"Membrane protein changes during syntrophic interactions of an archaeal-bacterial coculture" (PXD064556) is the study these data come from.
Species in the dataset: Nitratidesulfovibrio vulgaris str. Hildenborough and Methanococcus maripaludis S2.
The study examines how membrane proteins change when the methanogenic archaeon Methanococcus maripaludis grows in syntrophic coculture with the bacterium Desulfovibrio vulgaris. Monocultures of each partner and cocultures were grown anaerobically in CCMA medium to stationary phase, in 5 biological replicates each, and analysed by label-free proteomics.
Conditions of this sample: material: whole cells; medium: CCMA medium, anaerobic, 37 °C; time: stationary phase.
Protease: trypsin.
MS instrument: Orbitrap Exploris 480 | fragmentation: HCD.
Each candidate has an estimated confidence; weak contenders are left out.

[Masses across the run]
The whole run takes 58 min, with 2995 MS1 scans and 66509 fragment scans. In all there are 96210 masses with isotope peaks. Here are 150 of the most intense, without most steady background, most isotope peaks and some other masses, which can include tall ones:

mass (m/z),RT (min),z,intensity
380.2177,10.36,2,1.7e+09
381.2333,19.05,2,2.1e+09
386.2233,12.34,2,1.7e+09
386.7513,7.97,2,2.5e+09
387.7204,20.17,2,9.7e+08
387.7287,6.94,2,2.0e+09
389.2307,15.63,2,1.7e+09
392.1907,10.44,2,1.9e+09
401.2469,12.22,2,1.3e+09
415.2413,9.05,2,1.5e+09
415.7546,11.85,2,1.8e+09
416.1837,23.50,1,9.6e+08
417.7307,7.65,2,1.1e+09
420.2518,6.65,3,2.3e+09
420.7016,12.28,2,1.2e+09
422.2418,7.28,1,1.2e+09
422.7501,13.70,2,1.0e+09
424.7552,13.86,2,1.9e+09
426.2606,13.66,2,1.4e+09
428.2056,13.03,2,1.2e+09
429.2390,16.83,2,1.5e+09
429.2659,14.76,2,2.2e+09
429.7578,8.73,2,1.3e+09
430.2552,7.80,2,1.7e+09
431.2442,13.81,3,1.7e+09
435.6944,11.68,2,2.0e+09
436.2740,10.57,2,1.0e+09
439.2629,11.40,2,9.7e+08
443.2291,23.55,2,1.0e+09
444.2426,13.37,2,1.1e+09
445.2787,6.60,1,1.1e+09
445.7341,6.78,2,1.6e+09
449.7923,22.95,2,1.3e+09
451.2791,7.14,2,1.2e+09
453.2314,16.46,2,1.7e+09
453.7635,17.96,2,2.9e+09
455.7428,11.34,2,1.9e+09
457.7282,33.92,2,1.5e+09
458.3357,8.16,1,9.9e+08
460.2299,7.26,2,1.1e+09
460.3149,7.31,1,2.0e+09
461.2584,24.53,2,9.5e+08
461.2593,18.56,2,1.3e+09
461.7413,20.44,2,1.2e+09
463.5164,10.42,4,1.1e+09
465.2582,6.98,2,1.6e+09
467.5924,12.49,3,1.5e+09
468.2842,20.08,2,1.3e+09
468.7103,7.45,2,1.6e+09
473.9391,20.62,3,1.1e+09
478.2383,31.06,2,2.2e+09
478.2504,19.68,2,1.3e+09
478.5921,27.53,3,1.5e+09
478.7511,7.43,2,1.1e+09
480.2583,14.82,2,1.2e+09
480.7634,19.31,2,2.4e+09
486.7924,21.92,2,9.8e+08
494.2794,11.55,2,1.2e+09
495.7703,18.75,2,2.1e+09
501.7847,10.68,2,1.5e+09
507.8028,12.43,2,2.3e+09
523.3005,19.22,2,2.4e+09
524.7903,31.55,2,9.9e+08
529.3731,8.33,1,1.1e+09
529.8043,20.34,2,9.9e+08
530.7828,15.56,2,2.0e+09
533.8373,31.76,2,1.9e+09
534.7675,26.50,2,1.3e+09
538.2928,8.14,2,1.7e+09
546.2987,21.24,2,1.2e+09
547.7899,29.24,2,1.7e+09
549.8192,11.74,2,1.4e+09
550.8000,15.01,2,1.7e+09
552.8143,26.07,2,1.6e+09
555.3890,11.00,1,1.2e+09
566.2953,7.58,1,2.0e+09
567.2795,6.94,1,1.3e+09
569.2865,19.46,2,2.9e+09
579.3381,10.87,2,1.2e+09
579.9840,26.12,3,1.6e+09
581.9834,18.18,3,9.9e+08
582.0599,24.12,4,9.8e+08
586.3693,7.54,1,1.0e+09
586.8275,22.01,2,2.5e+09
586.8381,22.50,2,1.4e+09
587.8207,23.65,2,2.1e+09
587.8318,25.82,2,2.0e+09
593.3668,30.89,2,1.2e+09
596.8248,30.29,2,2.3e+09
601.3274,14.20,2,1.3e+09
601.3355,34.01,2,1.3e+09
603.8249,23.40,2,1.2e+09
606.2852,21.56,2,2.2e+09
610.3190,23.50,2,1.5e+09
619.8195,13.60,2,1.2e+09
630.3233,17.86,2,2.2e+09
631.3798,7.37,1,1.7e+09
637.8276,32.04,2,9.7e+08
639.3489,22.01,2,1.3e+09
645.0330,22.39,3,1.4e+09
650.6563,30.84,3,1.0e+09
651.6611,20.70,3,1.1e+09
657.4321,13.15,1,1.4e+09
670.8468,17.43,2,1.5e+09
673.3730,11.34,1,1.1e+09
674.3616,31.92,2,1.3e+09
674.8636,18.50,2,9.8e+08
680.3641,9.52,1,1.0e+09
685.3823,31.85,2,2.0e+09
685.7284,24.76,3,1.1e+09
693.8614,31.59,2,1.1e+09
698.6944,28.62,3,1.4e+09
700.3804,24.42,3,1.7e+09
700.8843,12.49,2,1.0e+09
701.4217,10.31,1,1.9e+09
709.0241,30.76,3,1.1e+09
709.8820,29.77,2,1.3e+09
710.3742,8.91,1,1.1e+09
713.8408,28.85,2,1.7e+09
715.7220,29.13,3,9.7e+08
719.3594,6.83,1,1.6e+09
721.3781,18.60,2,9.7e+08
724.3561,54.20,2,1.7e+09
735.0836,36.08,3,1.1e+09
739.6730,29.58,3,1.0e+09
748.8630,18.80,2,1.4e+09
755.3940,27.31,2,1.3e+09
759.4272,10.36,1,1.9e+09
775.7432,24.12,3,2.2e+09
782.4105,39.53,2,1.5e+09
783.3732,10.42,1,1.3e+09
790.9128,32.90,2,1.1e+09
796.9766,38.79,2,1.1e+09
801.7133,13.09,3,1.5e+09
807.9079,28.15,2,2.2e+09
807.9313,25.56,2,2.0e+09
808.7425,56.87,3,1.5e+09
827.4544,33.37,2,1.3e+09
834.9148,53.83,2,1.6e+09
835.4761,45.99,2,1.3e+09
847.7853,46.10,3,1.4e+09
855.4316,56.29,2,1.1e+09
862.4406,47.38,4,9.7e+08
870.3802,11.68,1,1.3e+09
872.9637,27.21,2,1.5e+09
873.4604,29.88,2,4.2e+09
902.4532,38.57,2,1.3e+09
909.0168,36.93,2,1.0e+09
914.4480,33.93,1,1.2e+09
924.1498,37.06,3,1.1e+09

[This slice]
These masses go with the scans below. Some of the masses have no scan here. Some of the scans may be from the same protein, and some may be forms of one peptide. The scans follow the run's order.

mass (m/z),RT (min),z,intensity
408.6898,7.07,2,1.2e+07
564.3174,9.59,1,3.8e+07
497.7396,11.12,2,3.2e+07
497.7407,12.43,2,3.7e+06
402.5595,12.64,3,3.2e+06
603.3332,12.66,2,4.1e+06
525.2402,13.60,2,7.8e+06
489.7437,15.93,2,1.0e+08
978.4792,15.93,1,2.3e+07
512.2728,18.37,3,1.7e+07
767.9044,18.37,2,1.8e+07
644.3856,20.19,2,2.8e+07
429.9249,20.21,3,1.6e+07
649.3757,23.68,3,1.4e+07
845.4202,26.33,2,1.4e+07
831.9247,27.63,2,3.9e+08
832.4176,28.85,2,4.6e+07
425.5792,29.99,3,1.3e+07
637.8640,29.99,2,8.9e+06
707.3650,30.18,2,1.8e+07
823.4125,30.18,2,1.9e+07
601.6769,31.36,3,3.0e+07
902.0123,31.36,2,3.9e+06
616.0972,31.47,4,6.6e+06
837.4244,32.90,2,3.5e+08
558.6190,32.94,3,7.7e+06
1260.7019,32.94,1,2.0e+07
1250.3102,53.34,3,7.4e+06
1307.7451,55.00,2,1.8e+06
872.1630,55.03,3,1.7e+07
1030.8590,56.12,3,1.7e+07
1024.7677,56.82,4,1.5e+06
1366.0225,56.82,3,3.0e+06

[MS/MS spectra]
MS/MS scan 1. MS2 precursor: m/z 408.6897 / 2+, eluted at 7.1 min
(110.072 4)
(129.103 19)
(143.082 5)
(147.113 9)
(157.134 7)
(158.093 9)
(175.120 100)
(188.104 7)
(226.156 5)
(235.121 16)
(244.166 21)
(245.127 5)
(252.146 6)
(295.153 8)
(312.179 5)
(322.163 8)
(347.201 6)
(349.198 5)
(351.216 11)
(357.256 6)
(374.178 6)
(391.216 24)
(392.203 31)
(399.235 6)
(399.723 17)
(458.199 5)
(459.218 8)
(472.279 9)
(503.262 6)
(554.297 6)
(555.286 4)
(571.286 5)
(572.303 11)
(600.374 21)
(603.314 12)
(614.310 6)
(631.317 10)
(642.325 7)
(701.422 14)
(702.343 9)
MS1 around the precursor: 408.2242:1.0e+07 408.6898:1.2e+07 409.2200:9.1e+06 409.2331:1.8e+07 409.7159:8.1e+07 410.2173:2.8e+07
Suggested sequence: no peptide assigned

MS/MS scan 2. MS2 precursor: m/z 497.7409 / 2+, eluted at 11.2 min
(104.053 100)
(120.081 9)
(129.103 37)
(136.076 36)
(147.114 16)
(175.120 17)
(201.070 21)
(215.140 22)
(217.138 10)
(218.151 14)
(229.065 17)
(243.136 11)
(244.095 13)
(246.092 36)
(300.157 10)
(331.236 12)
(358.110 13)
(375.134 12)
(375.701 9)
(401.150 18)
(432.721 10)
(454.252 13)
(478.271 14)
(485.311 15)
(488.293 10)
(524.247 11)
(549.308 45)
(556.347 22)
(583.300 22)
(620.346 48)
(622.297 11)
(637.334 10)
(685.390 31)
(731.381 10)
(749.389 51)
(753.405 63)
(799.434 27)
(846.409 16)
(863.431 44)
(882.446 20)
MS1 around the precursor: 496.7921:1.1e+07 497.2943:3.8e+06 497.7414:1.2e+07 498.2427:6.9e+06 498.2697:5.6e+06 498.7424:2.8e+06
Suggested sequence: MNEAAM(+15.99)IAK
Assignment confidence: high
Could also be: none in contention
Peak identities:
ion	m/z
Imm-M	104.053
y_7	749.389
y_6	620.346
y_5	549.308
y_8	863.431
y_1-H2O	129.103
b_2	246.092
y_7-CH4SO	685.390
y_8-CH4SO	799.434
y_6-CH4SO	556.347
b_2-NH3	229.065
y_1	147.114
y_8-NH3	846.409
y_5-CH4SO	485.311
y_4	478.271
y_2	218.151
internal NE	244.095
b_3-NH3	358.110
y_3	331.236
b_3	375.134
y_7-H2O	731.381

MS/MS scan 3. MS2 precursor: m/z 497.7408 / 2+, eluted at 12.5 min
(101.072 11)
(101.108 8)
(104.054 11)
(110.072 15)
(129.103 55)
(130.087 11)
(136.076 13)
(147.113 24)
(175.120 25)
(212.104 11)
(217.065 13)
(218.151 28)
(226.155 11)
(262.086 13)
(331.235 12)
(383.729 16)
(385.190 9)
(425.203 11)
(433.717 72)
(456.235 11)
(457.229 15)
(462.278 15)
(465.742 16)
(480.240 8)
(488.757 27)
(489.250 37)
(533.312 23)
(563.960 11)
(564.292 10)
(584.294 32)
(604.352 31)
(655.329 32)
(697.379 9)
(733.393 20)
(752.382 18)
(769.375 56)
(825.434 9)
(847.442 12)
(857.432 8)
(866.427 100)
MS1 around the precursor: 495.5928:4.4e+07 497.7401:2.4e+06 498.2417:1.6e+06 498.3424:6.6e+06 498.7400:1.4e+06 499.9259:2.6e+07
The same precursor as scan 2. A modification may sit on another residue here, which would move the fragments between the two sites. Shared peaks include scan 2's y_1, y_2 and y_3.
Suggested sequence: M(+15.99)NEAAMIAK
Assignment confidence: high
Could also be: none in contention
Peak identities:
ion	m/z
y_1-H2O	129.103
y_6	604.352
y_2	218.151
y_1	147.113
y_5	533.312
y_7	733.393
prec-CH4SO 2+	465.742
y_4	462.278
b_2	262.086
y_8	847.442
y_3	331.235
Imm-M	104.054
y_1-NH3	130.087
Imm-K	101.108

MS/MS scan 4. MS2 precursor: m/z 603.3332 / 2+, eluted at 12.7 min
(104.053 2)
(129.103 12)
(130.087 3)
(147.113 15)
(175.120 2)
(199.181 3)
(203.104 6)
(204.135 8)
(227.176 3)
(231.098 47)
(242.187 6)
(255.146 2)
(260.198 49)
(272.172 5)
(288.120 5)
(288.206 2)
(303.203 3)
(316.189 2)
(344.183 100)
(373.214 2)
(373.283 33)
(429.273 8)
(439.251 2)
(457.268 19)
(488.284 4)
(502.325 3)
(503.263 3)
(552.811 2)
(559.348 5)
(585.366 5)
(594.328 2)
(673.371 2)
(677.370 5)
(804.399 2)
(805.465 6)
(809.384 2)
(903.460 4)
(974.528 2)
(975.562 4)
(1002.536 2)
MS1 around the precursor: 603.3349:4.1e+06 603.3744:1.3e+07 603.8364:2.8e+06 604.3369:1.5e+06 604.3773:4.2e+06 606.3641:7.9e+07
Suggested sequence: TEGIKGSMVVGK
Assignment confidence: high
Could also be: none in contention
Peak identities:
ion	m/z
b_2	231.098
y_1	147.113
y_1-H2O	129.103
y_2	204.135
y_8	805.465
a_2	203.104
y_7	677.370
b_3	288.120
y_10	975.562
y_10 2+	488.284
b_9	903.460
y_3	303.203
y_1-NH3	130.087
b_8	804.399
b_10	1002.536
prec-H2O 2+	594.328
y_11 2+	552.811
Imm-M	104.053

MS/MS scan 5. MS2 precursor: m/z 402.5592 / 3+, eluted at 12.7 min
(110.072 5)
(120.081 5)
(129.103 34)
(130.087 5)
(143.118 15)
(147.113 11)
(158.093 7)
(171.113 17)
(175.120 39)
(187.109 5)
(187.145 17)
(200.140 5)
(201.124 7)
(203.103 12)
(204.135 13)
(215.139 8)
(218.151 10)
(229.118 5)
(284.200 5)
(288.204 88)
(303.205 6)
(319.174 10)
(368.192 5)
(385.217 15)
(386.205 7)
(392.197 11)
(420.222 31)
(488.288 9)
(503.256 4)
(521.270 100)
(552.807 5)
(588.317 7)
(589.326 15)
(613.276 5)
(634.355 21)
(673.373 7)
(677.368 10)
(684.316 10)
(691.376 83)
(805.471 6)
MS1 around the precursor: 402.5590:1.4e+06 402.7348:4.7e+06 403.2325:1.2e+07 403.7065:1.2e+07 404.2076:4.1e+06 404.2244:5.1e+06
The same neutral mass as scan 4, in a different charge state and at about the same time. The peaks in common include scan 4's y_1, y_2, y_3, y_7, y_8, y_10 2+ and y_11 2+.
Suggested sequence: TEGIKGSMVVGK
Assignment confidence: high
Could also be: none in contention
Peak identities:
ion	m/z
y_1-H2O	129.103
y_2	204.135
a_2	203.103
y_1	147.113
y_7	677.368
y_10 2+	488.288
y_3	303.205
y_8	805.471
y_2-NH3	187.109
y_1-NH3	130.087
y_11 2+	552.807

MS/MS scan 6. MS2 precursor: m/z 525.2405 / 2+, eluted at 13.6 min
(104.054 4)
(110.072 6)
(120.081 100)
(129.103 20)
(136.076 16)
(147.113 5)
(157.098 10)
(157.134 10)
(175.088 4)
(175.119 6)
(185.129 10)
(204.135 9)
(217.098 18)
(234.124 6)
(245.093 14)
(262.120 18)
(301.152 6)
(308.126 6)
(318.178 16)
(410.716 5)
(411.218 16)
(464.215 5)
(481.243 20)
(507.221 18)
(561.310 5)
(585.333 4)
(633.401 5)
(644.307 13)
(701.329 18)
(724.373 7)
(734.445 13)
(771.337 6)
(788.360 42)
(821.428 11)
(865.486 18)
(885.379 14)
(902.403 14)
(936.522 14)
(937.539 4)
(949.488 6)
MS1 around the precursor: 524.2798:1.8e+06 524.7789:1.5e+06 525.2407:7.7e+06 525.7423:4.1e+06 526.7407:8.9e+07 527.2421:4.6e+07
Suggested sequence: FNSGYYNGK
Assignment confidence: high
Could also be: none in contention
Peak identities:
ion	m/z
Imm-F	120.081
y_7	788.360
y_1-H2O	129.103
y_4	481.243
y_6	701.329
b_2	262.120
y_3	318.178
Imm-Y	136.076
y_8	902.403
y_8-NH3	885.379
b_2-NH3	245.093
y_5	644.307
y_2	204.135
y_7-NH3	771.337
y_3-NH3	301.152
internal SGY	308.126
a_2	234.124
y_1	147.113
y_4-NH3	464.215

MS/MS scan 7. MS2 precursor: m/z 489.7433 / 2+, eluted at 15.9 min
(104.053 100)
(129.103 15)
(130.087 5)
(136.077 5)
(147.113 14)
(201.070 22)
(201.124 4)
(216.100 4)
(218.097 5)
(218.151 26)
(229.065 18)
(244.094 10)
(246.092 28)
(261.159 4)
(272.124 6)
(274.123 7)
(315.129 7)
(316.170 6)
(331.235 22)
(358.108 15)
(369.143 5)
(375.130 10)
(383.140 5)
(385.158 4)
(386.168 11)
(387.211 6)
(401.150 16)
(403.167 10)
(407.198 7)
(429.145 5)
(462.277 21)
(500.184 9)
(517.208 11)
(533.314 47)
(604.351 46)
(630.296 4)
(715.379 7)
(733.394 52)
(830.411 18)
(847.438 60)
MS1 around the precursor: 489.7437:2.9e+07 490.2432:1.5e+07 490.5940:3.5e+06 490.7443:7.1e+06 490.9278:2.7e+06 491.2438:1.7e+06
Against scan 3, this peptide measures about 16.00 Da lighter. Recurring here: that scan's y_1, y_2, y_3, y_4, y_5, y_6, y_7 and y_8. Moved by the same mass: scan 3's b_2 to 246.092.
Suggested sequence: MNEAAMIAK
Assignment confidence: high
Could also be: none in contention
Peak identities:
ion	m/z
Imm-M	104.053
y_8	847.438
y_7	733.394
y_5	533.314
y_6	604.351
b_2	246.092
y_2	218.151
y_3	331.235
y_4	462.277
b_2-NH3	229.065
y_8-NH3	830.411
y_1-H2O	129.103
b_3-NH3	358.108
y_1	147.113
internal NEAA	386.168
b_5	517.208
internal NE	244.094
internal EAAM	403.167
b_5-NH3	500.184
internal NEA	315.129
y_7-H2O	715.379
internal AAM	274.123
internal AMI	316.170
internal AAMI	387.211
internal EAA	272.124
y_1-NH3	130.087
a_2	218.097
b_4-NH3	429.145
internal NE-CO	216.100
y_2-NH3	201.124

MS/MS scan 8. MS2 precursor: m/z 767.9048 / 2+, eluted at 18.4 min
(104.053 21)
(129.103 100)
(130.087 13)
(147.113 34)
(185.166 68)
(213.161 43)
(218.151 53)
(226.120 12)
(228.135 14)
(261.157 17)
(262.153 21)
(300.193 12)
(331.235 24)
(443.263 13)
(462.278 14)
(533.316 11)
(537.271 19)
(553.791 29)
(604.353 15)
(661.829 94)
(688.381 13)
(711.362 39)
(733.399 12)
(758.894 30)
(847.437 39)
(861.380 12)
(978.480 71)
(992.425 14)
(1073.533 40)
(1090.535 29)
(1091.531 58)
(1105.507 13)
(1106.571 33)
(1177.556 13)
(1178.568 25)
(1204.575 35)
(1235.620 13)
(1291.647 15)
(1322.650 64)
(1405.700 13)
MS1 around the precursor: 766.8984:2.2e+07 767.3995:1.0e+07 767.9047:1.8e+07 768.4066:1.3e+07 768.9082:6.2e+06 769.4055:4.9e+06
Against scan 7, this peptide measures about 556.32 Da heavier. Shared peaks include that scan's y_1, y_2, y_3, y_4, y_5, y_6, y_7 and y_8. Shifted by that mass: scan 7's b_5 to 1073.533 (b_10 here).
Suggested sequence: IVSEKMNEAAMIAK
Assignment confidence: high
Could also be: none in contention
Peak identities:
ion	m/z
y_1-H2O	129.103
y_12 2+	661.829
y_9	978.480
a_2	185.166
y_12	1322.650
y_2	218.151
b_2	213.161
b_10	1073.533
y_13 2+	711.362
y_8	847.437
b_11	1204.575
y_1	147.113
y_10	1106.571
prec-H2O 2+	758.894
y_10 2+	553.791
y_3	331.235
Imm-M	104.053
b_10 2+	537.271
y_6	604.353
y_4	462.278
y_1-NH3	130.087
y_11	1235.620
b_3	300.193
y_7	733.399
y_5	533.316

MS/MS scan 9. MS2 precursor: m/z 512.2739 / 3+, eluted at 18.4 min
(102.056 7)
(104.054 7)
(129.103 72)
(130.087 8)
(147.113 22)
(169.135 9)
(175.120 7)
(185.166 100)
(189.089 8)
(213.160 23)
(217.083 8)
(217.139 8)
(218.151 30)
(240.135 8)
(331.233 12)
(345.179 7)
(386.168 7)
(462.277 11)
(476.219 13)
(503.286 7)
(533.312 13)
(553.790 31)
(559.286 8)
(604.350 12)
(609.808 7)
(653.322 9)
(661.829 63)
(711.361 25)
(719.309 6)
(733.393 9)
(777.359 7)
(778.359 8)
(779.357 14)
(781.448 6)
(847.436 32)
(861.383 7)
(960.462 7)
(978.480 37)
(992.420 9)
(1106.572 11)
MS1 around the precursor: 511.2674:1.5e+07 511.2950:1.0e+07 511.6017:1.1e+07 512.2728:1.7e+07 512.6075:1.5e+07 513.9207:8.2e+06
The same neutral mass as scan 8, at another charge and at about the same time. The peaks in common include scan 8's y_6, y_7, y_8, y_9, y_10, y_10 2+, y_12 2+ and y_13 2+.
Suggested sequence: IVSEKMNEAAMIAK
Assignment confidence: high
Could also be: none in contention
Peak identities:
ion	m/z
a_2	185.166
y_1-H2O	129.103
y_12 2+	661.829
y_9	978.480
y_8	847.436
y_10 2+	553.790
y_2	218.151
y_13 2+	711.361
b_2	213.160
y_1	147.113
y_5	533.312
internal SEKM	476.219
y_6	604.350
y_3	331.233
y_10	1106.572
y_4	462.277
y_7	733.393
internal SE	217.083
internal SE-CO	189.089
y_1-NH3	130.087
y_9-H2O	960.462
Imm-M	104.054
internal NEAA	386.168
internal SEK	345.179
Imm-E	102.056

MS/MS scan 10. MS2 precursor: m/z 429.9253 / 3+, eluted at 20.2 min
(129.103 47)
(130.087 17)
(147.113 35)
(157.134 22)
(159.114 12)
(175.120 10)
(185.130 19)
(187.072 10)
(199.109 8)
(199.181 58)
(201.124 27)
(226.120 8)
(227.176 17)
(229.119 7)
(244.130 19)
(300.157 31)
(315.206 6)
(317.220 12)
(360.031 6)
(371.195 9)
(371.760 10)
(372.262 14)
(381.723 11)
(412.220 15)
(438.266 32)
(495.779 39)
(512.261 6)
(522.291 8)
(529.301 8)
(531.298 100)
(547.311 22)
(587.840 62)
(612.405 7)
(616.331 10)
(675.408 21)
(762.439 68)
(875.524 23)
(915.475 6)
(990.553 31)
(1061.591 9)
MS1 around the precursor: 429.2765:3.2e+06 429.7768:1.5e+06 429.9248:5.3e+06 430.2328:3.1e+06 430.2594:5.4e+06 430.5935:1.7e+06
Suggested sequence: ILADLSKTEGIK
Assignment confidence: high
Could also be: none in contention
Peak identities:
ion	m/z
y_10 2+	531.298
y_7	762.439
y_11 2+	587.840
a_2	199.181
y_1-H2O	129.103
y_9 2+	495.779
y_1	147.113
y_8 2+	438.266
y_9	990.553
internal LAD	300.157
internal LS	201.124
y_8	875.524
internal LA-CO	157.134
y_5	547.311
y_6	675.408
internal LA	185.130
b_2	227.176
y_1-NH3	130.087
y_3 2+	159.114
y_3	317.220
y_7 2+	381.723
internal AD	187.072
y_10	1061.591
y_10-H2O 2+	522.291
y_5-H2O	529.301
internal DL	229.119

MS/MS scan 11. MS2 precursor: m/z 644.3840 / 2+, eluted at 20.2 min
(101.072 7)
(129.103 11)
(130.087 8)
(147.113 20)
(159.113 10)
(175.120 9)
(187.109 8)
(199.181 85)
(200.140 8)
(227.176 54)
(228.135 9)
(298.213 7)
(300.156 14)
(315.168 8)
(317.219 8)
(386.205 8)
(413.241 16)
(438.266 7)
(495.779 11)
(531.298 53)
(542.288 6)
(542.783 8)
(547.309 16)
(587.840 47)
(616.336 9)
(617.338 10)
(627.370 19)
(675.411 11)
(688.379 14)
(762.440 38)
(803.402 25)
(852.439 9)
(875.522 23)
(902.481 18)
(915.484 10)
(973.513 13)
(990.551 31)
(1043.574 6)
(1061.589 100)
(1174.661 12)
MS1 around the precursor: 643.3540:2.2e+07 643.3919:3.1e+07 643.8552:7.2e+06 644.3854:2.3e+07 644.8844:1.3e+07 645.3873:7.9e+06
The same neutral mass as scan 10, at another charge and at about the same time. Recurring here: scan 10's y_7, y_8, y_8 2+, y_9, y_9 2+, y_10, y_10 2+ and y_11 2+.
Suggested sequence: ILADLSKTEGIK
Assignment confidence: high
Could also be: none in contention
Peak identities:
ion	m/z
y_10	1061.589
a_2	199.181
b_2	227.176
y_10 2+	531.298
y_11 2+	587.840
y_7	762.440
y_9	990.551
y_8	875.522
y_1	147.113
b_4	413.241
y_5	547.309
internal LAD	300.156
y_6	675.411
y_9 2+	495.779
y_1-H2O	129.103
y_1-NH3	130.087
y_3	317.219
b_3	298.213
y_8 2+	438.266
y_10-H2O	1043.574

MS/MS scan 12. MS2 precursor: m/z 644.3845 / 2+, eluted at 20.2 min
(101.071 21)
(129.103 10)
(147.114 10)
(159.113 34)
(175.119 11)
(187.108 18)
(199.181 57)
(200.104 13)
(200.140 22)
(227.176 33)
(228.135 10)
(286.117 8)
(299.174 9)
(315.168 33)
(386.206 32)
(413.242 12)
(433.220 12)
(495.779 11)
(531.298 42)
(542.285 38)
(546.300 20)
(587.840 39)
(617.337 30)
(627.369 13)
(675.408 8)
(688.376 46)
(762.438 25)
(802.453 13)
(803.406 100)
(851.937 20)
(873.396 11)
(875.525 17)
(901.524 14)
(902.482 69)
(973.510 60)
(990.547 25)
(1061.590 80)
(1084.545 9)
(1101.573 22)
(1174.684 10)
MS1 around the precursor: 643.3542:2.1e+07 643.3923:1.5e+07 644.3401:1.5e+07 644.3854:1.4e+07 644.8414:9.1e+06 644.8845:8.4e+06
Same neutral mass as scan 10, at another charge and at about the same time. The peaks in common include scan 10's y_6, y_7, y_8, y_9, y_9 2+, y_10, y_10 2+ and y_11 2+.
Suggested sequence: ILADLSKTEGIK
Assignment confidence: high
Could also be: none in contention
Peak identities:
ion	m/z
y_10	1061.590
a_2	199.181
y_10 2+	531.298
y_11 2+	587.840
b_2	227.176
y_7	762.438
y_9	990.547
y_8	875.525
b_4	413.242
y_9 2+	495.779
y_1	147.114
y_1-H2O	129.103
y_11	1174.684
y_6	675.408

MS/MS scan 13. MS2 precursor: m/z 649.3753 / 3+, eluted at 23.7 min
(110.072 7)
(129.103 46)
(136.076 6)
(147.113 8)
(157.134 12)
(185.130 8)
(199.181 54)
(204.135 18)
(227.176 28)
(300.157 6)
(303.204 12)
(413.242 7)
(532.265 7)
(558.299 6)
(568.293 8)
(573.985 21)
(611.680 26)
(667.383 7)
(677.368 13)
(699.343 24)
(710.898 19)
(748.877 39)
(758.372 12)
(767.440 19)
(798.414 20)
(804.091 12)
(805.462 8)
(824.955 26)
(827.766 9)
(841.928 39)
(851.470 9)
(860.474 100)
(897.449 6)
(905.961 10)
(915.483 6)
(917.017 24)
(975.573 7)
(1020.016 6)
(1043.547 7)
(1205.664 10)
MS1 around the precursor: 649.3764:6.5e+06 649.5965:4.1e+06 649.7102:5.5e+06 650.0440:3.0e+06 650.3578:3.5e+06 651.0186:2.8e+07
Against scan 12, the neutral mass is about 658.35 Da heavier. The peaks in common include scan 12's b_2, b_4 and y_1. Moved by the same mass, divided by the ion's charge: that scan's y_9 2+ to 824.955 (y_16 2+ here), y_10 2+ to 860.474 (y_17 2+ here), y_11 2+ to 917.017 (y_18 2+ here).
Suggested sequence: ILADLSKTEGIKGSMVVGK
Assignment confidence: high
Could also be: none in contention
Peak identities:
ion	m/z
y_17 2+	860.474
a_2	199.181
y_1-H2O	129.103
b_2	227.176
y_16 2+	824.955
y_18 3+	611.680
y_18 2+	917.017
y_17 3+	573.985
y_15 2+	767.440
y_14 2+	710.898
y_2	204.135
y_7	677.368
internal LA-CO	157.134
y_3	303.204
y_12	1205.664
y_17-H2O 2+	851.470
y_8	805.462
y_1	147.113
internal LA	185.130
y_10	975.573
y_13 2+	667.383
b_4	413.242
internal LAD	300.157

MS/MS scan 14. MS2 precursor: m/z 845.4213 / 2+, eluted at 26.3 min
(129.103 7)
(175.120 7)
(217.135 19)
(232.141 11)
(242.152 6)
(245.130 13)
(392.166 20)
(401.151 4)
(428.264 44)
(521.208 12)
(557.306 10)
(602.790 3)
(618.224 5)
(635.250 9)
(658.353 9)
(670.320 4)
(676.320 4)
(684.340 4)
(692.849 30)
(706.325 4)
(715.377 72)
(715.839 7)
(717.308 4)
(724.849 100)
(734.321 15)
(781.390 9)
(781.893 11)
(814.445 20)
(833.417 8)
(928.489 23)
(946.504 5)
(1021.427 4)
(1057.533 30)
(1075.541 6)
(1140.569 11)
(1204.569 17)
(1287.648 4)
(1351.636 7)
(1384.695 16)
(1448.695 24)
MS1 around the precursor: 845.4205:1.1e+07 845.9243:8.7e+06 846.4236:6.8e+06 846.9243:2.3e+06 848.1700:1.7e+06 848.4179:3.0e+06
Suggested sequence: GAIPFM(+15.99)ENVGTEPVGR
Assignment confidence: high
Could also be: none in contention
Peak identities:
ion	m/z
y_13 2+	724.849
y_7	715.377
y_4	428.264
y_10	1057.533
y_13-CH4SO 2+	692.849
y_13	1448.695
y_9	928.489
internal PFM(+15.99)	392.166
y_8	814.445
internal PF-CO	217.135
y_11	1204.569
y_13-CH4SO	1384.695
internal PFM(+15.99)ENV	734.321
internal PF	245.130
internal PFM(+15.99)E	521.208
y_14 2+ isotope	781.893
y_11-CH4SO	1140.569
y_2	232.141
y_5	557.306
internal PFM(+15.99)EN	635.250
y_14 2+	781.390
y_6	658.353
y_12	1351.636
y_13-H2O 2+	715.839
y_1	175.120
b_3	242.152
y_12 2+	676.320
y_11 2+	602.790

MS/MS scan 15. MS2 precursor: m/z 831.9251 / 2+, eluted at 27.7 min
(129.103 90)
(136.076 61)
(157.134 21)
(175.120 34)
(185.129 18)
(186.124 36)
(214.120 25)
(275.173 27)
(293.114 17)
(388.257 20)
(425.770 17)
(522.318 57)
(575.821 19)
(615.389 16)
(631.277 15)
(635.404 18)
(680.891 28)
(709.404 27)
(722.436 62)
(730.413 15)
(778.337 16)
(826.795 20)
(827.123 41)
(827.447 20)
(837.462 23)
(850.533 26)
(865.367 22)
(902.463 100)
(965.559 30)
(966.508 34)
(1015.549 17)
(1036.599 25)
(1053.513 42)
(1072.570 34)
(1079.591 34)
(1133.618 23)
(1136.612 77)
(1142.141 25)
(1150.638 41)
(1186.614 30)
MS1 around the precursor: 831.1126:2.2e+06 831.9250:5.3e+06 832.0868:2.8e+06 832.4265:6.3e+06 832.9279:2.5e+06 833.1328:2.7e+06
Suggested sequence: ALYENGIGDDGGIIGAK
Assignment confidence: high
Could also be: none in contention
Peak identities:
ion	m/z
y_10	902.463
y_1-H2O	129.103
Imm-Y	136.076
y_12	1072.570
y_13	1186.614
y_3	275.173
a_2	157.134
y_4	388.257
b_2	185.129
y_11	1015.549
y_7	615.389
b_6-NH3	631.277
y_8	730.413

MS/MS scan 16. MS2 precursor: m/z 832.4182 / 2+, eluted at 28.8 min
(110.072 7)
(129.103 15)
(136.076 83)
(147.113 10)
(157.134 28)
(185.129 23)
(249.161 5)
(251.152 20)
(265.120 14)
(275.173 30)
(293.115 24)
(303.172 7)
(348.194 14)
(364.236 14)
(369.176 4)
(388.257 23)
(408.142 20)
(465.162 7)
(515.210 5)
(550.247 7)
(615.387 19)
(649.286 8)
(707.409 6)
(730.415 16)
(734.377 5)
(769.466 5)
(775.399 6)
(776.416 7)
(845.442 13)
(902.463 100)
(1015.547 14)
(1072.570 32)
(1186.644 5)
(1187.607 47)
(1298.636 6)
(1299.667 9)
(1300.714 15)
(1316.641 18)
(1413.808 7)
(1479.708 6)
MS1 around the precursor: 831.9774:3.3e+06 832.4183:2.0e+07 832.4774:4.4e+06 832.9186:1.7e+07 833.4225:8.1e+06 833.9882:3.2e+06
Against scan 15, the neutral mass is about 0.99 Da heavier. The peaks in common include scan 15's b_2, y_3, y_4, y_7, y_8, y_10, y_11 and y_12. Moved by the same mass: that scan's y_13 to 1187.607.
Suggested sequence: ALYEN(+0.98)GIGDDGGIIGAK
Assignment confidence: high
Could also be: none in contention
Peak identities:
ion	m/z
y_10	902.463
Imm-Y	136.076
y_13	1187.607
y_12	1072.570
y_3	275.173
a_2	157.134
internal YE	293.115
y_4	388.257
b_2	185.129
internal YEN(+0.98)	408.142
y_7	615.387
y_14	1316.641
y_8	730.415
y_1-H2O	129.103
internal YE-CO	265.120
y_11	1015.547
b_3	348.194
y_9	845.442
y_1	147.113
b_6	649.286
internal YEN(+0.98)G	465.162
y_15	1479.708
y_14-H2O	1298.636

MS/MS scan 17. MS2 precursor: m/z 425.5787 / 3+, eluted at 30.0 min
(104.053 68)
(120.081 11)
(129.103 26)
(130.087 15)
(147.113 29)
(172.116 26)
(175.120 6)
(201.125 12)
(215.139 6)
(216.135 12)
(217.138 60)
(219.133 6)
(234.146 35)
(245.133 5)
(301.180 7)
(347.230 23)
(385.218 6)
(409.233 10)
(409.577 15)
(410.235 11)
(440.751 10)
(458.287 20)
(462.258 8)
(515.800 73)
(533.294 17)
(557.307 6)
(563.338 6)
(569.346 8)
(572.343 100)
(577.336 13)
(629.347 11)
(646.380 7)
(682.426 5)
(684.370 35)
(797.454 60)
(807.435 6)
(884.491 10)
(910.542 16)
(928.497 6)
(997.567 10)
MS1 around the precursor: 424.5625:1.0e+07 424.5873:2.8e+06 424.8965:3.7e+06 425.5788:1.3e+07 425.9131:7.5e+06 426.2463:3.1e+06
Suggested sequence: MIDRILADLSK
Assignment confidence: high
Could also be: none in contention
Peak identities:
ion	m/z
y_10 2+	572.343
y_9 2+	515.800
Imm-M	104.053
a_2	217.138
y_2	234.146
y_1	147.113
y_1-H2O	129.103
y_3	347.230
y_8 2+	458.287
y_5	533.294
y_1-NH3	130.087
y_2-H2O	216.135
internal LS	201.125
b_5	629.347
y_4	462.258
y_6	646.380
internal IDR	385.218
y_10-H2O 2+	563.338
b_8	928.497
b_2	245.133

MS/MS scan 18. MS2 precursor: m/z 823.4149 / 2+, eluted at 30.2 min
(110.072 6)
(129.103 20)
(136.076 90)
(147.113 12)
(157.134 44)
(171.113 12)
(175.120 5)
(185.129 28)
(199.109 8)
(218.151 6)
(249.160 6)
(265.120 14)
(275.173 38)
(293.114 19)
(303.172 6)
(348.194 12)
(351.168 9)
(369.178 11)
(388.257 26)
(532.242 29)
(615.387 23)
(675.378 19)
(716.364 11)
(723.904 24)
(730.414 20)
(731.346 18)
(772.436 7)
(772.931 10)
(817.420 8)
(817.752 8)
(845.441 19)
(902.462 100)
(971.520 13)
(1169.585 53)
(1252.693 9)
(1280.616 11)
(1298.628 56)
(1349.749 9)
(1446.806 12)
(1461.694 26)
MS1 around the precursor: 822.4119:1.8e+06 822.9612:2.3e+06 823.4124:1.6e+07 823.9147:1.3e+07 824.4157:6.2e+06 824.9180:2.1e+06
Against scan 15, this peptide measures about 17.02 Da lighter. The peaks in common include that scan's b_2, y_3, y_4, y_7, y_8 and y_10. Moved by the same mass: that scan's y_13 to 1169.585.
Suggested sequence: ALYEN(-17.03)GIGDDGGIIGAK
Assignment confidence: medium
Could also be: none in contention
Peak identities:
ion	m/z
y_10	902.462
Imm-Y	136.076
y_14	1298.628
y_13	1169.585
a_2	157.134
y_3	275.173
b_2	185.129
y_4	388.257
y_15	1461.694
y_7	615.387
y_1-H2O	129.103
y_8	730.414
y_9	845.441
internal YE	293.114
y_15 2+	731.346
internal YE-CO	265.120
y_1	147.113
internal GI	171.113
b_3	348.194
y_14-H2O	1280.616
y_2	218.151

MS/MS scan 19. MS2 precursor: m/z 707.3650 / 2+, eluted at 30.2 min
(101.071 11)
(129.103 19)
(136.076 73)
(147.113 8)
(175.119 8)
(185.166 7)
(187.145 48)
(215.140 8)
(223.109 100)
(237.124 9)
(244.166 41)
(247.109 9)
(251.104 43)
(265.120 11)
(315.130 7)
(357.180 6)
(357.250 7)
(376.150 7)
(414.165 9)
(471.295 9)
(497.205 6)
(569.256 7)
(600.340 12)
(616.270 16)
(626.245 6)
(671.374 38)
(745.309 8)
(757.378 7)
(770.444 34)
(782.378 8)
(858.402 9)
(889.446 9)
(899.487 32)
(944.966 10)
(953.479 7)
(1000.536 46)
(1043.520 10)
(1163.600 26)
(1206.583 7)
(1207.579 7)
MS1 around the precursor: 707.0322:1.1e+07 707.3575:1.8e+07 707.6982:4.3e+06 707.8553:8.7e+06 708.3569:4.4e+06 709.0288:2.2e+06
Suggested sequence: no peptide assigned
Part of the spectrum fits: SYYTEVAENLPK, charge 2, m/z 707.36; its peaks: y_1 147.113, y_2 244.166, b_2 251.104, y_3 357.250, b_3 414.165, y_4 471.295, y_6 671.374, y_7 770.444, y_8 899.487, y_9 1000.536, y_10 1163.600

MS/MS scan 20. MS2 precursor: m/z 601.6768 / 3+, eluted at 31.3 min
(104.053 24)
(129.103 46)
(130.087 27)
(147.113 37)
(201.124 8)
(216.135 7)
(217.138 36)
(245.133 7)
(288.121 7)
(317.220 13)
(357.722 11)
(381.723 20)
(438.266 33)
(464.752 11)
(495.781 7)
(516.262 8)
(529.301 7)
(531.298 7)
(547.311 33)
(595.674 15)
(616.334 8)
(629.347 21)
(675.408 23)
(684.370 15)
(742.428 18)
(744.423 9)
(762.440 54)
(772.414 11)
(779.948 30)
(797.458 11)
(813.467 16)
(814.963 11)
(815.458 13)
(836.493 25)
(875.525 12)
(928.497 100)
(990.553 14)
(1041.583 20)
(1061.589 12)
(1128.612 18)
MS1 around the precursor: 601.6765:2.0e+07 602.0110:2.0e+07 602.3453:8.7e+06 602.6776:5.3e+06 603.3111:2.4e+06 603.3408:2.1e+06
Against scan 12, the neutral mass is about 515.25 Da heavier. Shared peaks include that scan's y_1, y_6, y_7, y_8, y_9, y_9 2+, y_10 and y_10 2+. Shifted by that mass: scan 12's b_2 to 742.428 (b_6 here), b_4 to 928.497 (b_8 here).
Suggested sequence: MIDRILADLSKTEGIK
Assignment confidence: high
Could also be: none in contention
Peak identities:
ion	m/z
b_8	928.497
y_7	762.440
y_1-H2O	129.103
y_1	147.113
a_2	217.138
y_5	547.311
y_8 2+	438.266
y_14 2+	779.948
y_1-NH3	130.087
y_15 2+	836.493
Imm-M	104.053
y_6	675.408
b_5	629.347
b_9	1041.583
y_7 2+	381.723
b_6	742.428
b_10	1128.612
b_7	813.467
prec-H2O 3+	595.674
y_9	990.553
y_3	317.220
y_8	875.525
y_10	1061.589
b_8 2+	464.752
b_14 2+	772.414
y_7-H2O	744.423
internal LS	201.124
b_4	516.262
y_10 2+	531.298
internal SK	216.135
y_9 2+	495.781
y_5-H2O	529.301
internal TEG	288.121
b_2	245.133

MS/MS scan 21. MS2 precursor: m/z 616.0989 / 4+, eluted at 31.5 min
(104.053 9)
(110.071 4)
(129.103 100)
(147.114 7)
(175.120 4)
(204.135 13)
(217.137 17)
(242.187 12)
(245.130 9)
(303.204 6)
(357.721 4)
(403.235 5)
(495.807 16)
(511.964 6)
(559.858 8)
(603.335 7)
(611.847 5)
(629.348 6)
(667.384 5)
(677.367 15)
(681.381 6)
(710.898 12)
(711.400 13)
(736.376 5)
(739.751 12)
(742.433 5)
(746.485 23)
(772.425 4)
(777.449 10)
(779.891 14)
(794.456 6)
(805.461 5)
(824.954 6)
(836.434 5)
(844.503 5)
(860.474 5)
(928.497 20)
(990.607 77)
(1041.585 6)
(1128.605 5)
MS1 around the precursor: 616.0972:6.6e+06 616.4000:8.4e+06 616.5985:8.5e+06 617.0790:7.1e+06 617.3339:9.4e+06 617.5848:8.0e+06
Relative to scan 13, this peptide measures about 515.26 Da heavier. Recurring here: that scan's y_2, y_3, y_7, y_8, y_13 2+, y_14 2+, y_16 2+ and y_17 2+. Shifted by that mass: scan 13's b_2 to 742.433 (b_6 here), b_4 to 928.497 (b_8 here).
Suggested sequence: MIDRILADLSKTEGIKGSMVVGK
Assignment confidence: high
Could also be: none in contention
Peak identities:
ion	m/z
y_1-H2O	129.103
b_8	928.497
a_2	217.137
y_7	677.367
y_2	204.135
y_14 2+ isotope	711.400
y_14 2+	710.898
y_21 3+	739.751
y_22 3+	777.449
Imm-M	104.053
b_2	245.130
y_1	147.114
y_12 2+	603.335
y_16 2+	824.954
b_5	629.348
y_3	303.204
y_15 3+	511.964
b_9	1041.585
y_17 2+	860.474
y_13 2+	667.384
b_10	1128.605
b_6	742.433
y_8	805.461
y_8 2+	403.235

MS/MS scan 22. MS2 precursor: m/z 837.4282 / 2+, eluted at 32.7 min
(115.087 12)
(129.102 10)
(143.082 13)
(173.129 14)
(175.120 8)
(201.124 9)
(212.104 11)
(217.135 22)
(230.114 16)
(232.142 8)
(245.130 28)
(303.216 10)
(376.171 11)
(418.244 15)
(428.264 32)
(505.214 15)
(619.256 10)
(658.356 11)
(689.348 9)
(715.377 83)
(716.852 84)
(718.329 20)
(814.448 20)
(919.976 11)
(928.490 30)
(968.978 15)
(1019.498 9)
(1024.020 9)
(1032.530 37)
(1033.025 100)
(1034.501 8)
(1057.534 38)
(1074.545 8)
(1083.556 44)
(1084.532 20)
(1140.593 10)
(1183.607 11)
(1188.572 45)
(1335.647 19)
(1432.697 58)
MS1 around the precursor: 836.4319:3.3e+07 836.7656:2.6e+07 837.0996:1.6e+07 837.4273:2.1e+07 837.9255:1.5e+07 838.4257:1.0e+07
Relative to scan 14, the neutral mass is about 15.99 Da lighter. The peaks in common include scan 14's y_1, y_2, y_4, y_6, y_7, y_8, y_9 and y_10. Moved by the same mass, divided by the ion's charge: scan 14's y_11 to 1188.572, y_12 to 1335.647, y_13 to 1432.697, y_13 2+ to 716.852.
Suggested sequence: GAIPFMENVGTEPVGR
Assignment confidence: high
Could also be: none in contention
Peak identities:
ion	m/z
y_13 2+	716.852
y_7	715.377
y_13	1432.697
y_11	1188.572
y_10	1057.534
y_4	428.264
y_9	928.490
internal PF	245.130
internal PF-CO	217.135
y_8	814.448
internal PFMENV	718.329
y_12	1335.647
internal PFME	505.214
internal PFM	376.171
y_6	658.356
internal PFMEN	619.256
y_1	175.120
y_2	232.142

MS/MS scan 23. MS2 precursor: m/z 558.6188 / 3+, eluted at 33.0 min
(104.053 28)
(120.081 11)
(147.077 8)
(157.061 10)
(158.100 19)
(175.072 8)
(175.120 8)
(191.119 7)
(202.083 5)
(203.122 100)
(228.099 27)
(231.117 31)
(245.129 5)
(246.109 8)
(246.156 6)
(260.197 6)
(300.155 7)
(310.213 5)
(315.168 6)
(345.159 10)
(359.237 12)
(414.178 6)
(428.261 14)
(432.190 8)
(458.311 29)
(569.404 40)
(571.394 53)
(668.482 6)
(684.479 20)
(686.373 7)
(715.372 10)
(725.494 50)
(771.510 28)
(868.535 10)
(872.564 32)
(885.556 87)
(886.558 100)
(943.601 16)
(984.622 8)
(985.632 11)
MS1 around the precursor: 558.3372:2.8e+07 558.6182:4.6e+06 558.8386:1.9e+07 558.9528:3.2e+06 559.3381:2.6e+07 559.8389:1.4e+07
Same neutral mass as scan 22, in a different charge state and at about the same time. Recurring here: scan 22's y_1, y_4 and y_7.
Suggested sequence: GAIPFMENVGTEPVGR
Assignment confidence: low
Could also be: none in contention
Peak identities:
ion	m/z
Imm-M	104.053
y_4	428.261
Imm-F	120.081
y_7	715.372
y_1	175.120
Probable second peptide in the scan: MVNSLLVLAR, charge 2, m/z 558.34; its peaks: b_2 231.117, y_2 246.156, b_3 345.159, y_3 359.237, b_4 432.190, y_4 458.311, y_5 571.394, y_6 684.479, y_7 771.510, y_8 885.556, y_9 984.622

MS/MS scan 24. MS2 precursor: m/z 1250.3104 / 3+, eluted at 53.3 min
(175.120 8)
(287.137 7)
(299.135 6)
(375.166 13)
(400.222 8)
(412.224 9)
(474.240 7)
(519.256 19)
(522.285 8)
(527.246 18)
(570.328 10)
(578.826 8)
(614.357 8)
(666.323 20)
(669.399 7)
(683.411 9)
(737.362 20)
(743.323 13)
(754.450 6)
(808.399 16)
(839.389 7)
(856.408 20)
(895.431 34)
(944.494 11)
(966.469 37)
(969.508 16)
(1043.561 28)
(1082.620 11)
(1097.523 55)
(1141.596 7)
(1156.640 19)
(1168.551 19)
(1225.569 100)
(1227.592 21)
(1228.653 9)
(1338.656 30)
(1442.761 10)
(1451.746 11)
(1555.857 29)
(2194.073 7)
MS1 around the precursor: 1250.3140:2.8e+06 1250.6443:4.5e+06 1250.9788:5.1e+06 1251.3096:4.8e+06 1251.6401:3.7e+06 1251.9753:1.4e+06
Suggested sequence: GSMVVGKDGLVIASQIPSNLDSELIGAMASAAFGSAER
Assignment confidence: high
Could also be: none in contention
Peak identities:
ion	m/z
y_13	1225.569
y_10	966.469
y_9	895.431
y_14	1338.656
b_16	1555.857
b_11	1043.561
y_7	737.362
y_6	666.323
b_12	1156.640
y_5	519.256
y_12	1168.551
internal PSNLD	527.246
y_8	808.399
b_4	375.166
y_15	1451.746
b_10	944.494
b_15	1442.761
internal IPSN	412.224
y_1	175.120
b_12 2+	578.826
internal VGKD	400.222
b_11 2+	522.285
b_5	474.240
y_22	2194.073
y_2-NH3	287.137
internal PSN	299.135

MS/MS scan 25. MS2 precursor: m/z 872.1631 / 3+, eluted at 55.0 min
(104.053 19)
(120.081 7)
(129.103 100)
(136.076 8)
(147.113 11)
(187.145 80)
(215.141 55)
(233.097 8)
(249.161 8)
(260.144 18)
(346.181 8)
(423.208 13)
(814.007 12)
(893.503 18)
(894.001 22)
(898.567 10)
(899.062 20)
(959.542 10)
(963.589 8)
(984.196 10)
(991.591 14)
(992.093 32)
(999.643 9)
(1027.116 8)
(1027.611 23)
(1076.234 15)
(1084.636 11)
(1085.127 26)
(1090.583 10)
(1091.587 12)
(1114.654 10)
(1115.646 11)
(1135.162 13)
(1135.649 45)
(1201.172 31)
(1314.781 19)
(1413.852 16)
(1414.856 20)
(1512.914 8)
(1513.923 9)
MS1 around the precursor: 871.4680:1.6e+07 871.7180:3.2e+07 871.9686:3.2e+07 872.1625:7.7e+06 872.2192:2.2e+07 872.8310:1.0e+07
Suggested sequence: TLMTDAGEGILVVLSDSKVNLGLIR
Assignment confidence: fairly high
Could also be: none in contention
Peak identities:
ion	m/z
a_2	187.145
b_2	215.141
y_19 2+ isotope	992.093
y_17 2+ isotope	899.062
y_13 isotope	1414.856
Imm-M	104.053
y_12	1314.781
y_13	1413.852
y_19 2+	991.591
y_22 2+	1135.162
y_21 2+	1084.636
y_10	1114.654
y_17 2+	898.567
y_9	999.643
y_14 isotope	1513.923
y_20 2+	1027.116
y_14	1512.914
b_3	346.181

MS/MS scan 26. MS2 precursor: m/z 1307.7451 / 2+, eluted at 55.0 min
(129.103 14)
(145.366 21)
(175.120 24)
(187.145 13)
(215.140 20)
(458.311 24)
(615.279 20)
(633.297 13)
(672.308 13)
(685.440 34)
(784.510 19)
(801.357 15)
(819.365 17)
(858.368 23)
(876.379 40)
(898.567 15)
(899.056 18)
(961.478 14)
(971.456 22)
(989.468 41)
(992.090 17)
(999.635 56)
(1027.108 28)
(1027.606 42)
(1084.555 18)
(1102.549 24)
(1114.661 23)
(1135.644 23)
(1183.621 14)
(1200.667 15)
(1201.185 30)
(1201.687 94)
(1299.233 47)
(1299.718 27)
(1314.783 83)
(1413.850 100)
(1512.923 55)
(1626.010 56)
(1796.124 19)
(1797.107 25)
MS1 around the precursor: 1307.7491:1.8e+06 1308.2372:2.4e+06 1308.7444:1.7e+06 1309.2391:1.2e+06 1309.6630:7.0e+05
The same neutral mass as scan 25, in a different charge state and at about the same time. The peaks in common include scan 25's b_2, y_9, y_10, y_12, y_13, y_14, y_17 2+ and y_20 2+.
Suggested sequence: TLMTDAGEGILVVLSDSKVNLGLIR
Assignment confidence: fairly high
Could also be: none in contention
Peak identities:
ion	m/z
y_13	1413.850
y_11	1201.687
y_12	1314.783
y_9	999.635
y_15	1626.010
y_14	1512.923
prec-NH3 2+	1299.233
y_20 2+ isotope	1027.606
b_10	989.468
b_9	876.379
y_6	685.440
y_20 2+	1027.108
b_11	1102.549
y_1	175.120
y_4	458.311
b_9-H2O	858.368
y_10	1114.661
b_10-H2O	971.456
b_2	215.140
b_6-H2O	615.279
y_7	784.510
y_17	1796.124
b_11-H2O	1084.555
b_8	819.365
b_8-H2O	801.357
y_17 2+	898.567
y_23 2+	1200.667
b_12-H2O	1183.621
a_10	961.478
b_6	633.297
a_2	187.145
b_7-H2O	672.308

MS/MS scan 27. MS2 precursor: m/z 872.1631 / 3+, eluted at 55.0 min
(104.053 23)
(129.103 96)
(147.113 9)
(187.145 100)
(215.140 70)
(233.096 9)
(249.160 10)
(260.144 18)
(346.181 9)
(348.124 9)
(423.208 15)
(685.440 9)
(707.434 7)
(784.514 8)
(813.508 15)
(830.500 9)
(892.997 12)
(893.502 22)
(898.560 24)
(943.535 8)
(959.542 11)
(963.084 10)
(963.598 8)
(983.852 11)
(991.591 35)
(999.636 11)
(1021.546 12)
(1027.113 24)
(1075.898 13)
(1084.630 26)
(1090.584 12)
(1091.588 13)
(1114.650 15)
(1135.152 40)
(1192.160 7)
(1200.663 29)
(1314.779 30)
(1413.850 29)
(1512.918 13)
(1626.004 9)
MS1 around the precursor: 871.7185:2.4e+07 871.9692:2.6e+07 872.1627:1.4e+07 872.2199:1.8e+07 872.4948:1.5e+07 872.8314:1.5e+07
Same precursor as scan 25 and at about the same time. The peaks in common include scan 25's y_12, y_13, y_14, y_17 2+, y_19 2+, y_20 2+, y_21 2+ and y_22 2+.
Suggested sequence: TLMTDAGEGILVVLSDSKVNLGLIR
Assignment confidence: high
Could also be: none in contention
Peak identities:
ion	m/z
a_2	187.145
b_2	215.140
y_22 2+	1135.152
y_19 2+	991.591
y_12	1314.779
y_23 2+	1200.663
y_13	1413.850
y_21 2+	1084.630
y_20 2+	1027.113
y_17 2+	898.560
Imm-M	104.053
y_10	1114.650
y_15 2+	813.508
y_14	1512.918
y_9	999.636
y_18 2+	963.084
b_3	346.181
internal MT	233.096
y_15	1626.004
internal MTD	348.124
y_6	685.440
y_7	784.514
y_13 2+	707.434
y_23-NH3 2+	1192.160
Probable second peptide in the scan: MKYLTDDEFINTKVPEIINKMESELGALIK, charge 4, m/z 871.47; its peaks: y_1 147.113, b_2 260.144, b_3 423.208, y_8 830.500, y_9 959.542, y_10 1090.584

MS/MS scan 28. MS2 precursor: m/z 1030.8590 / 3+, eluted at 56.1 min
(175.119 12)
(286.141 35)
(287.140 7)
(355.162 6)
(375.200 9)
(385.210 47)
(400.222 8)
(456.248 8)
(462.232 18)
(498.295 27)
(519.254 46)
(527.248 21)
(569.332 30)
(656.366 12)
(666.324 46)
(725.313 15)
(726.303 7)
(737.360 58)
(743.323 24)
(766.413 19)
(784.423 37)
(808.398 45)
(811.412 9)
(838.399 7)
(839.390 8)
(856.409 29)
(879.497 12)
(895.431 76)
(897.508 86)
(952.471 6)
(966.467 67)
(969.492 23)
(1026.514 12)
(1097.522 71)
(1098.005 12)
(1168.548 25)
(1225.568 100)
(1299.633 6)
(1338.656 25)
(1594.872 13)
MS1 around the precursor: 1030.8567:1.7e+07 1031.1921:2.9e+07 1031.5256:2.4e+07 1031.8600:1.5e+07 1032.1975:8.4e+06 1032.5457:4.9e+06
Against scan 24, this peptide measures about 658.35 Da lighter. Shared peaks include scan 24's y_6, y_7, y_8, y_9, y_10, y_12, y_13 and y_14. Shifted by that mass: that scan's b_10 to 286.141 (b_3 here), b_11 to 385.210 (b_4 here), b_12 to 498.295 (b_5 here), b_15 to 784.423 (b_8 here), b_16 to 897.508 (b_9 here).
Suggested sequence: DGLVIASQIPSNLDSELIGAMASAAFGSAER
Assignment confidence: high
Could also be: none in contention
Peak identities:
ion	m/z
y_13	1225.568
b_9	897.508
y_9	895.431
y_10	966.467
y_7	737.360
b_4	385.210
y_6	666.324
y_5	519.254
y_8	808.398
b_8	784.423
b_3	286.141
b_6	569.332
b_5	498.295
y_14	1338.656
y_12	1168.548
internal PSNLD	527.248
b_8-H2O	766.413
y_4	462.232
y_1	175.119
b_7	656.366
b_9-H2O	879.497
y_3	375.200
internal IASQ	400.222
y_2-NH3	287.140

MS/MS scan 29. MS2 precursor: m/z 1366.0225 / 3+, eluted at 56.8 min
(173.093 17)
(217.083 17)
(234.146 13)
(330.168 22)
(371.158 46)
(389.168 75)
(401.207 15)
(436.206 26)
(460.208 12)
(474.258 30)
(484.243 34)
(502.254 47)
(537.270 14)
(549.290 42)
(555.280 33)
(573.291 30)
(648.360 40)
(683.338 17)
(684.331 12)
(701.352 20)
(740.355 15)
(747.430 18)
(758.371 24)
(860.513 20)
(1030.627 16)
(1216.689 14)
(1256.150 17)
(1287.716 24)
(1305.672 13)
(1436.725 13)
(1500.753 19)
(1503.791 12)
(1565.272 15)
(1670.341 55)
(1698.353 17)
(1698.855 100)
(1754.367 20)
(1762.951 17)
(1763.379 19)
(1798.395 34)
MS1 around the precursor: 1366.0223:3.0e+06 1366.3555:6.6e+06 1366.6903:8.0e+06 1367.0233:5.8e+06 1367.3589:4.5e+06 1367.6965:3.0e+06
Suggested sequence: TASEIAQGPLEQMMVEAEFGKTLMTDAGEGILVVLSDSK
Assignment confidence: fairly high
Could also be: none in contention
Peak identities:
ion	m/z
b_4	389.168
b_5	502.254
b_4-H2O	371.158
y_5	549.290
y_6	648.360
b_5-H2O	484.243
b_6-H2O	555.280
a_5	474.258
b_6	573.291
y_4	436.206
y_13	1287.716
b_8	758.371
internal SEI	330.168
y_8	860.513
b_7	701.352
y_7	747.430
y_32 2+	1698.353
b_7-H2O	683.338
internal SE	217.083
b_2	173.093
y_10	1030.627
b_8-H2O	740.355
internal ASEI	401.207
y_12	1216.689
y_2	234.146
y_15	1503.791

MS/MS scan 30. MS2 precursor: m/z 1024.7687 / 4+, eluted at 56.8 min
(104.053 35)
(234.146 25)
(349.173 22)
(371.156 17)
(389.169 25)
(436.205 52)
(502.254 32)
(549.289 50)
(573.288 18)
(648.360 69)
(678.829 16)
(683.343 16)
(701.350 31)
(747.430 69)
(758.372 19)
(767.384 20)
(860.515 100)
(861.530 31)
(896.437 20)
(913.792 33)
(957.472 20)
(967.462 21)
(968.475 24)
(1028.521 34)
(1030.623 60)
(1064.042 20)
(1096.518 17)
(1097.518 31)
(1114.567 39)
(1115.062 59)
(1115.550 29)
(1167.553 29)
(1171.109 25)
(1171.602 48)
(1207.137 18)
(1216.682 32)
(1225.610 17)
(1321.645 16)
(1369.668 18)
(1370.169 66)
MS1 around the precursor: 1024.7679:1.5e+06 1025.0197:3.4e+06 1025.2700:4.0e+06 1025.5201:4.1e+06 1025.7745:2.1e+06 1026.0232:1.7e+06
The same neutral mass as scan 29, in a different charge state and at about the same time. The peaks in common include that scan's y_2, y_4, y_5, y_6, y_7, y_8, y_10 and y_12.
Suggested sequence: TASEIAQGPLEQMMVEAEFGKTLMTDAGEGILVVLSDSK
Assignment confidence: fairly high
Could also be: none in contention
Peak identities:
ion	m/z
y_8	860.515
y_6	648.360
y_7	747.430
y_10	1030.623
y_4	436.205
y_5	549.289
Imm-M	104.053
y_12	1216.682
b_5	502.254
b_7	701.350
b_4	389.169
y_2	234.146
y_3	349.173
b_8	758.372
b_6	573.288
b_4-H2O	371.156
b_12	1225.610
b_7-H2O	683.343

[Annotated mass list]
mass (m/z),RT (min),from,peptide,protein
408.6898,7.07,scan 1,unknown,-
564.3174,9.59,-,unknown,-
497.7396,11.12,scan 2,MNEAAM(+15.99)IAK,mtrA
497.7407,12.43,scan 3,M(+15.99)NEAAMIAK,mtrA
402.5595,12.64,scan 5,TEGIKGSMVVGK,Roadblock/LAMTOR2 domain-containing protein (Q6LWJ5)
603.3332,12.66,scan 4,TEGIKGSMVVGK,Roadblock/LAMTOR2 domain-containing protein (Q6LWJ5)
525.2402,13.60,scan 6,FNSGYYNGK,mtrA
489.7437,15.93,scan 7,MNEAAMIAK,mtrA
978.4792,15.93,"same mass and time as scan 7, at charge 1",MNEAAMIAK,mtrA
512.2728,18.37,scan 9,IVSEKMNEAAMIAK,mtrA
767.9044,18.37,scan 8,IVSEKMNEAAMIAK,mtrA
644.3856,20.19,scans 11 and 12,ILADLSKTEGIK,Roadblock/LAMTOR2 domain-containing protein (Q6LWJ5)
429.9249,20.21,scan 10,ILADLSKTEGIK,Roadblock/LAMTOR2 domain-containing protein (Q6LWJ5)
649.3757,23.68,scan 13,ILADLSKTEGIKGSMVVGK,Roadblock/LAMTOR2 domain-containing protein (Q6LWJ5)
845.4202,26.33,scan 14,GAIPFM(+15.99)ENVGTEPVGR,mtrA
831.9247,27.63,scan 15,ALYENGIGDDGGIIGAK,mtrA
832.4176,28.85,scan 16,ALYEN(+0.98)GIGDDGGIIGAK,mtrA
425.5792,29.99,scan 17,MIDRILADLSK,Roadblock/LAMTOR2 domain-containing protein (Q6LWJ5)
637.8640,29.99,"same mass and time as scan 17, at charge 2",MIDRILADLSK,Roadblock/LAMTOR2 domain-containing protein (Q6LWJ5)
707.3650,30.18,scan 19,unknown,-
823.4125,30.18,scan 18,ALYEN(-17.03)GIGDDGGIIGAK (uncertain),"mtrA, if the peptide is right"
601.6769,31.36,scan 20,MIDRILADLSKTEGIK,Roadblock/LAMTOR2 domain-containing protein (Q6LWJ5)
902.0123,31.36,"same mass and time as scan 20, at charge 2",MIDRILADLSKTEGIK,Roadblock/LAMTOR2 domain-containing protein (Q6LWJ5)
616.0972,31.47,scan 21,MIDRILADLSKTEGIKGSMVVGK,Roadblock/LAMTOR2 domain-containing protein (Q6LWJ5)
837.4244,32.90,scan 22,GAIPFMENVGTEPVGR,mtrA
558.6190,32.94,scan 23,GAIPFMENVGTEPVGR (uncertain),"mtrA, if the peptide is right"
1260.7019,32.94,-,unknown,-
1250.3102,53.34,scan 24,GSMVVGKDGLVIASQIPSNLDSELIGAMASAAFGSAER,Roadblock/LAMTOR2 domain-containing protein (Q6LWJ5)
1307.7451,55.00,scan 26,TLMTDAGEGILVVLSDSKVNLGLIR,Roadblock/LAMTOR2 domain-containing protein (Q6LWJ5)
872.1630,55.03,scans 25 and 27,TLMTDAGEGILVVLSDSKVNLGLIR,Roadblock/LAMTOR2 domain-containing protein (Q6LWJ5)
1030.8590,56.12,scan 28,DGLVIASQIPSNLDSELIGAMASAAFGSAER,Roadblock/LAMTOR2 domain-containing protein (Q6LWJ5)
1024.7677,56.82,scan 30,TASEIAQGPLEQMMVEAEFGKTLMTDAGEGILVVLSDSK,Roadblock/LAMTOR2 domain-containing protein (Q6LWJ5)
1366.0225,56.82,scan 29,TASEIAQGPLEQMMVEAEFGKTLMTDAGEGILVVLSDSK,Roadblock/LAMTOR2 domain-containing protein (Q6LWJ5)

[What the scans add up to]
- Scans 2, 3, 6, 7, 8, 9, 14, 15, 16 and 22: 5 peptides of Tetrahydromethanopterin S-methyltransferase subunit A (mtrA, Q6LWZ0, Methanococcus maripaludis). These scans cover residues 93-125 and 199-221 of its 239 residues. Scans 18 and 23 may belong here too.
- Scans 4, 5, 10, 11, 12, 13, 17, 20, 21, 24, 25, 26, 27, 28, 29 and 30: 10 peptides of Roadblock/LAMTOR2 domain-containing protein (MMP1714, Q6LWJ5, Methanococcus maripaludis). These scans cover residues 1-100 of its 114 residues.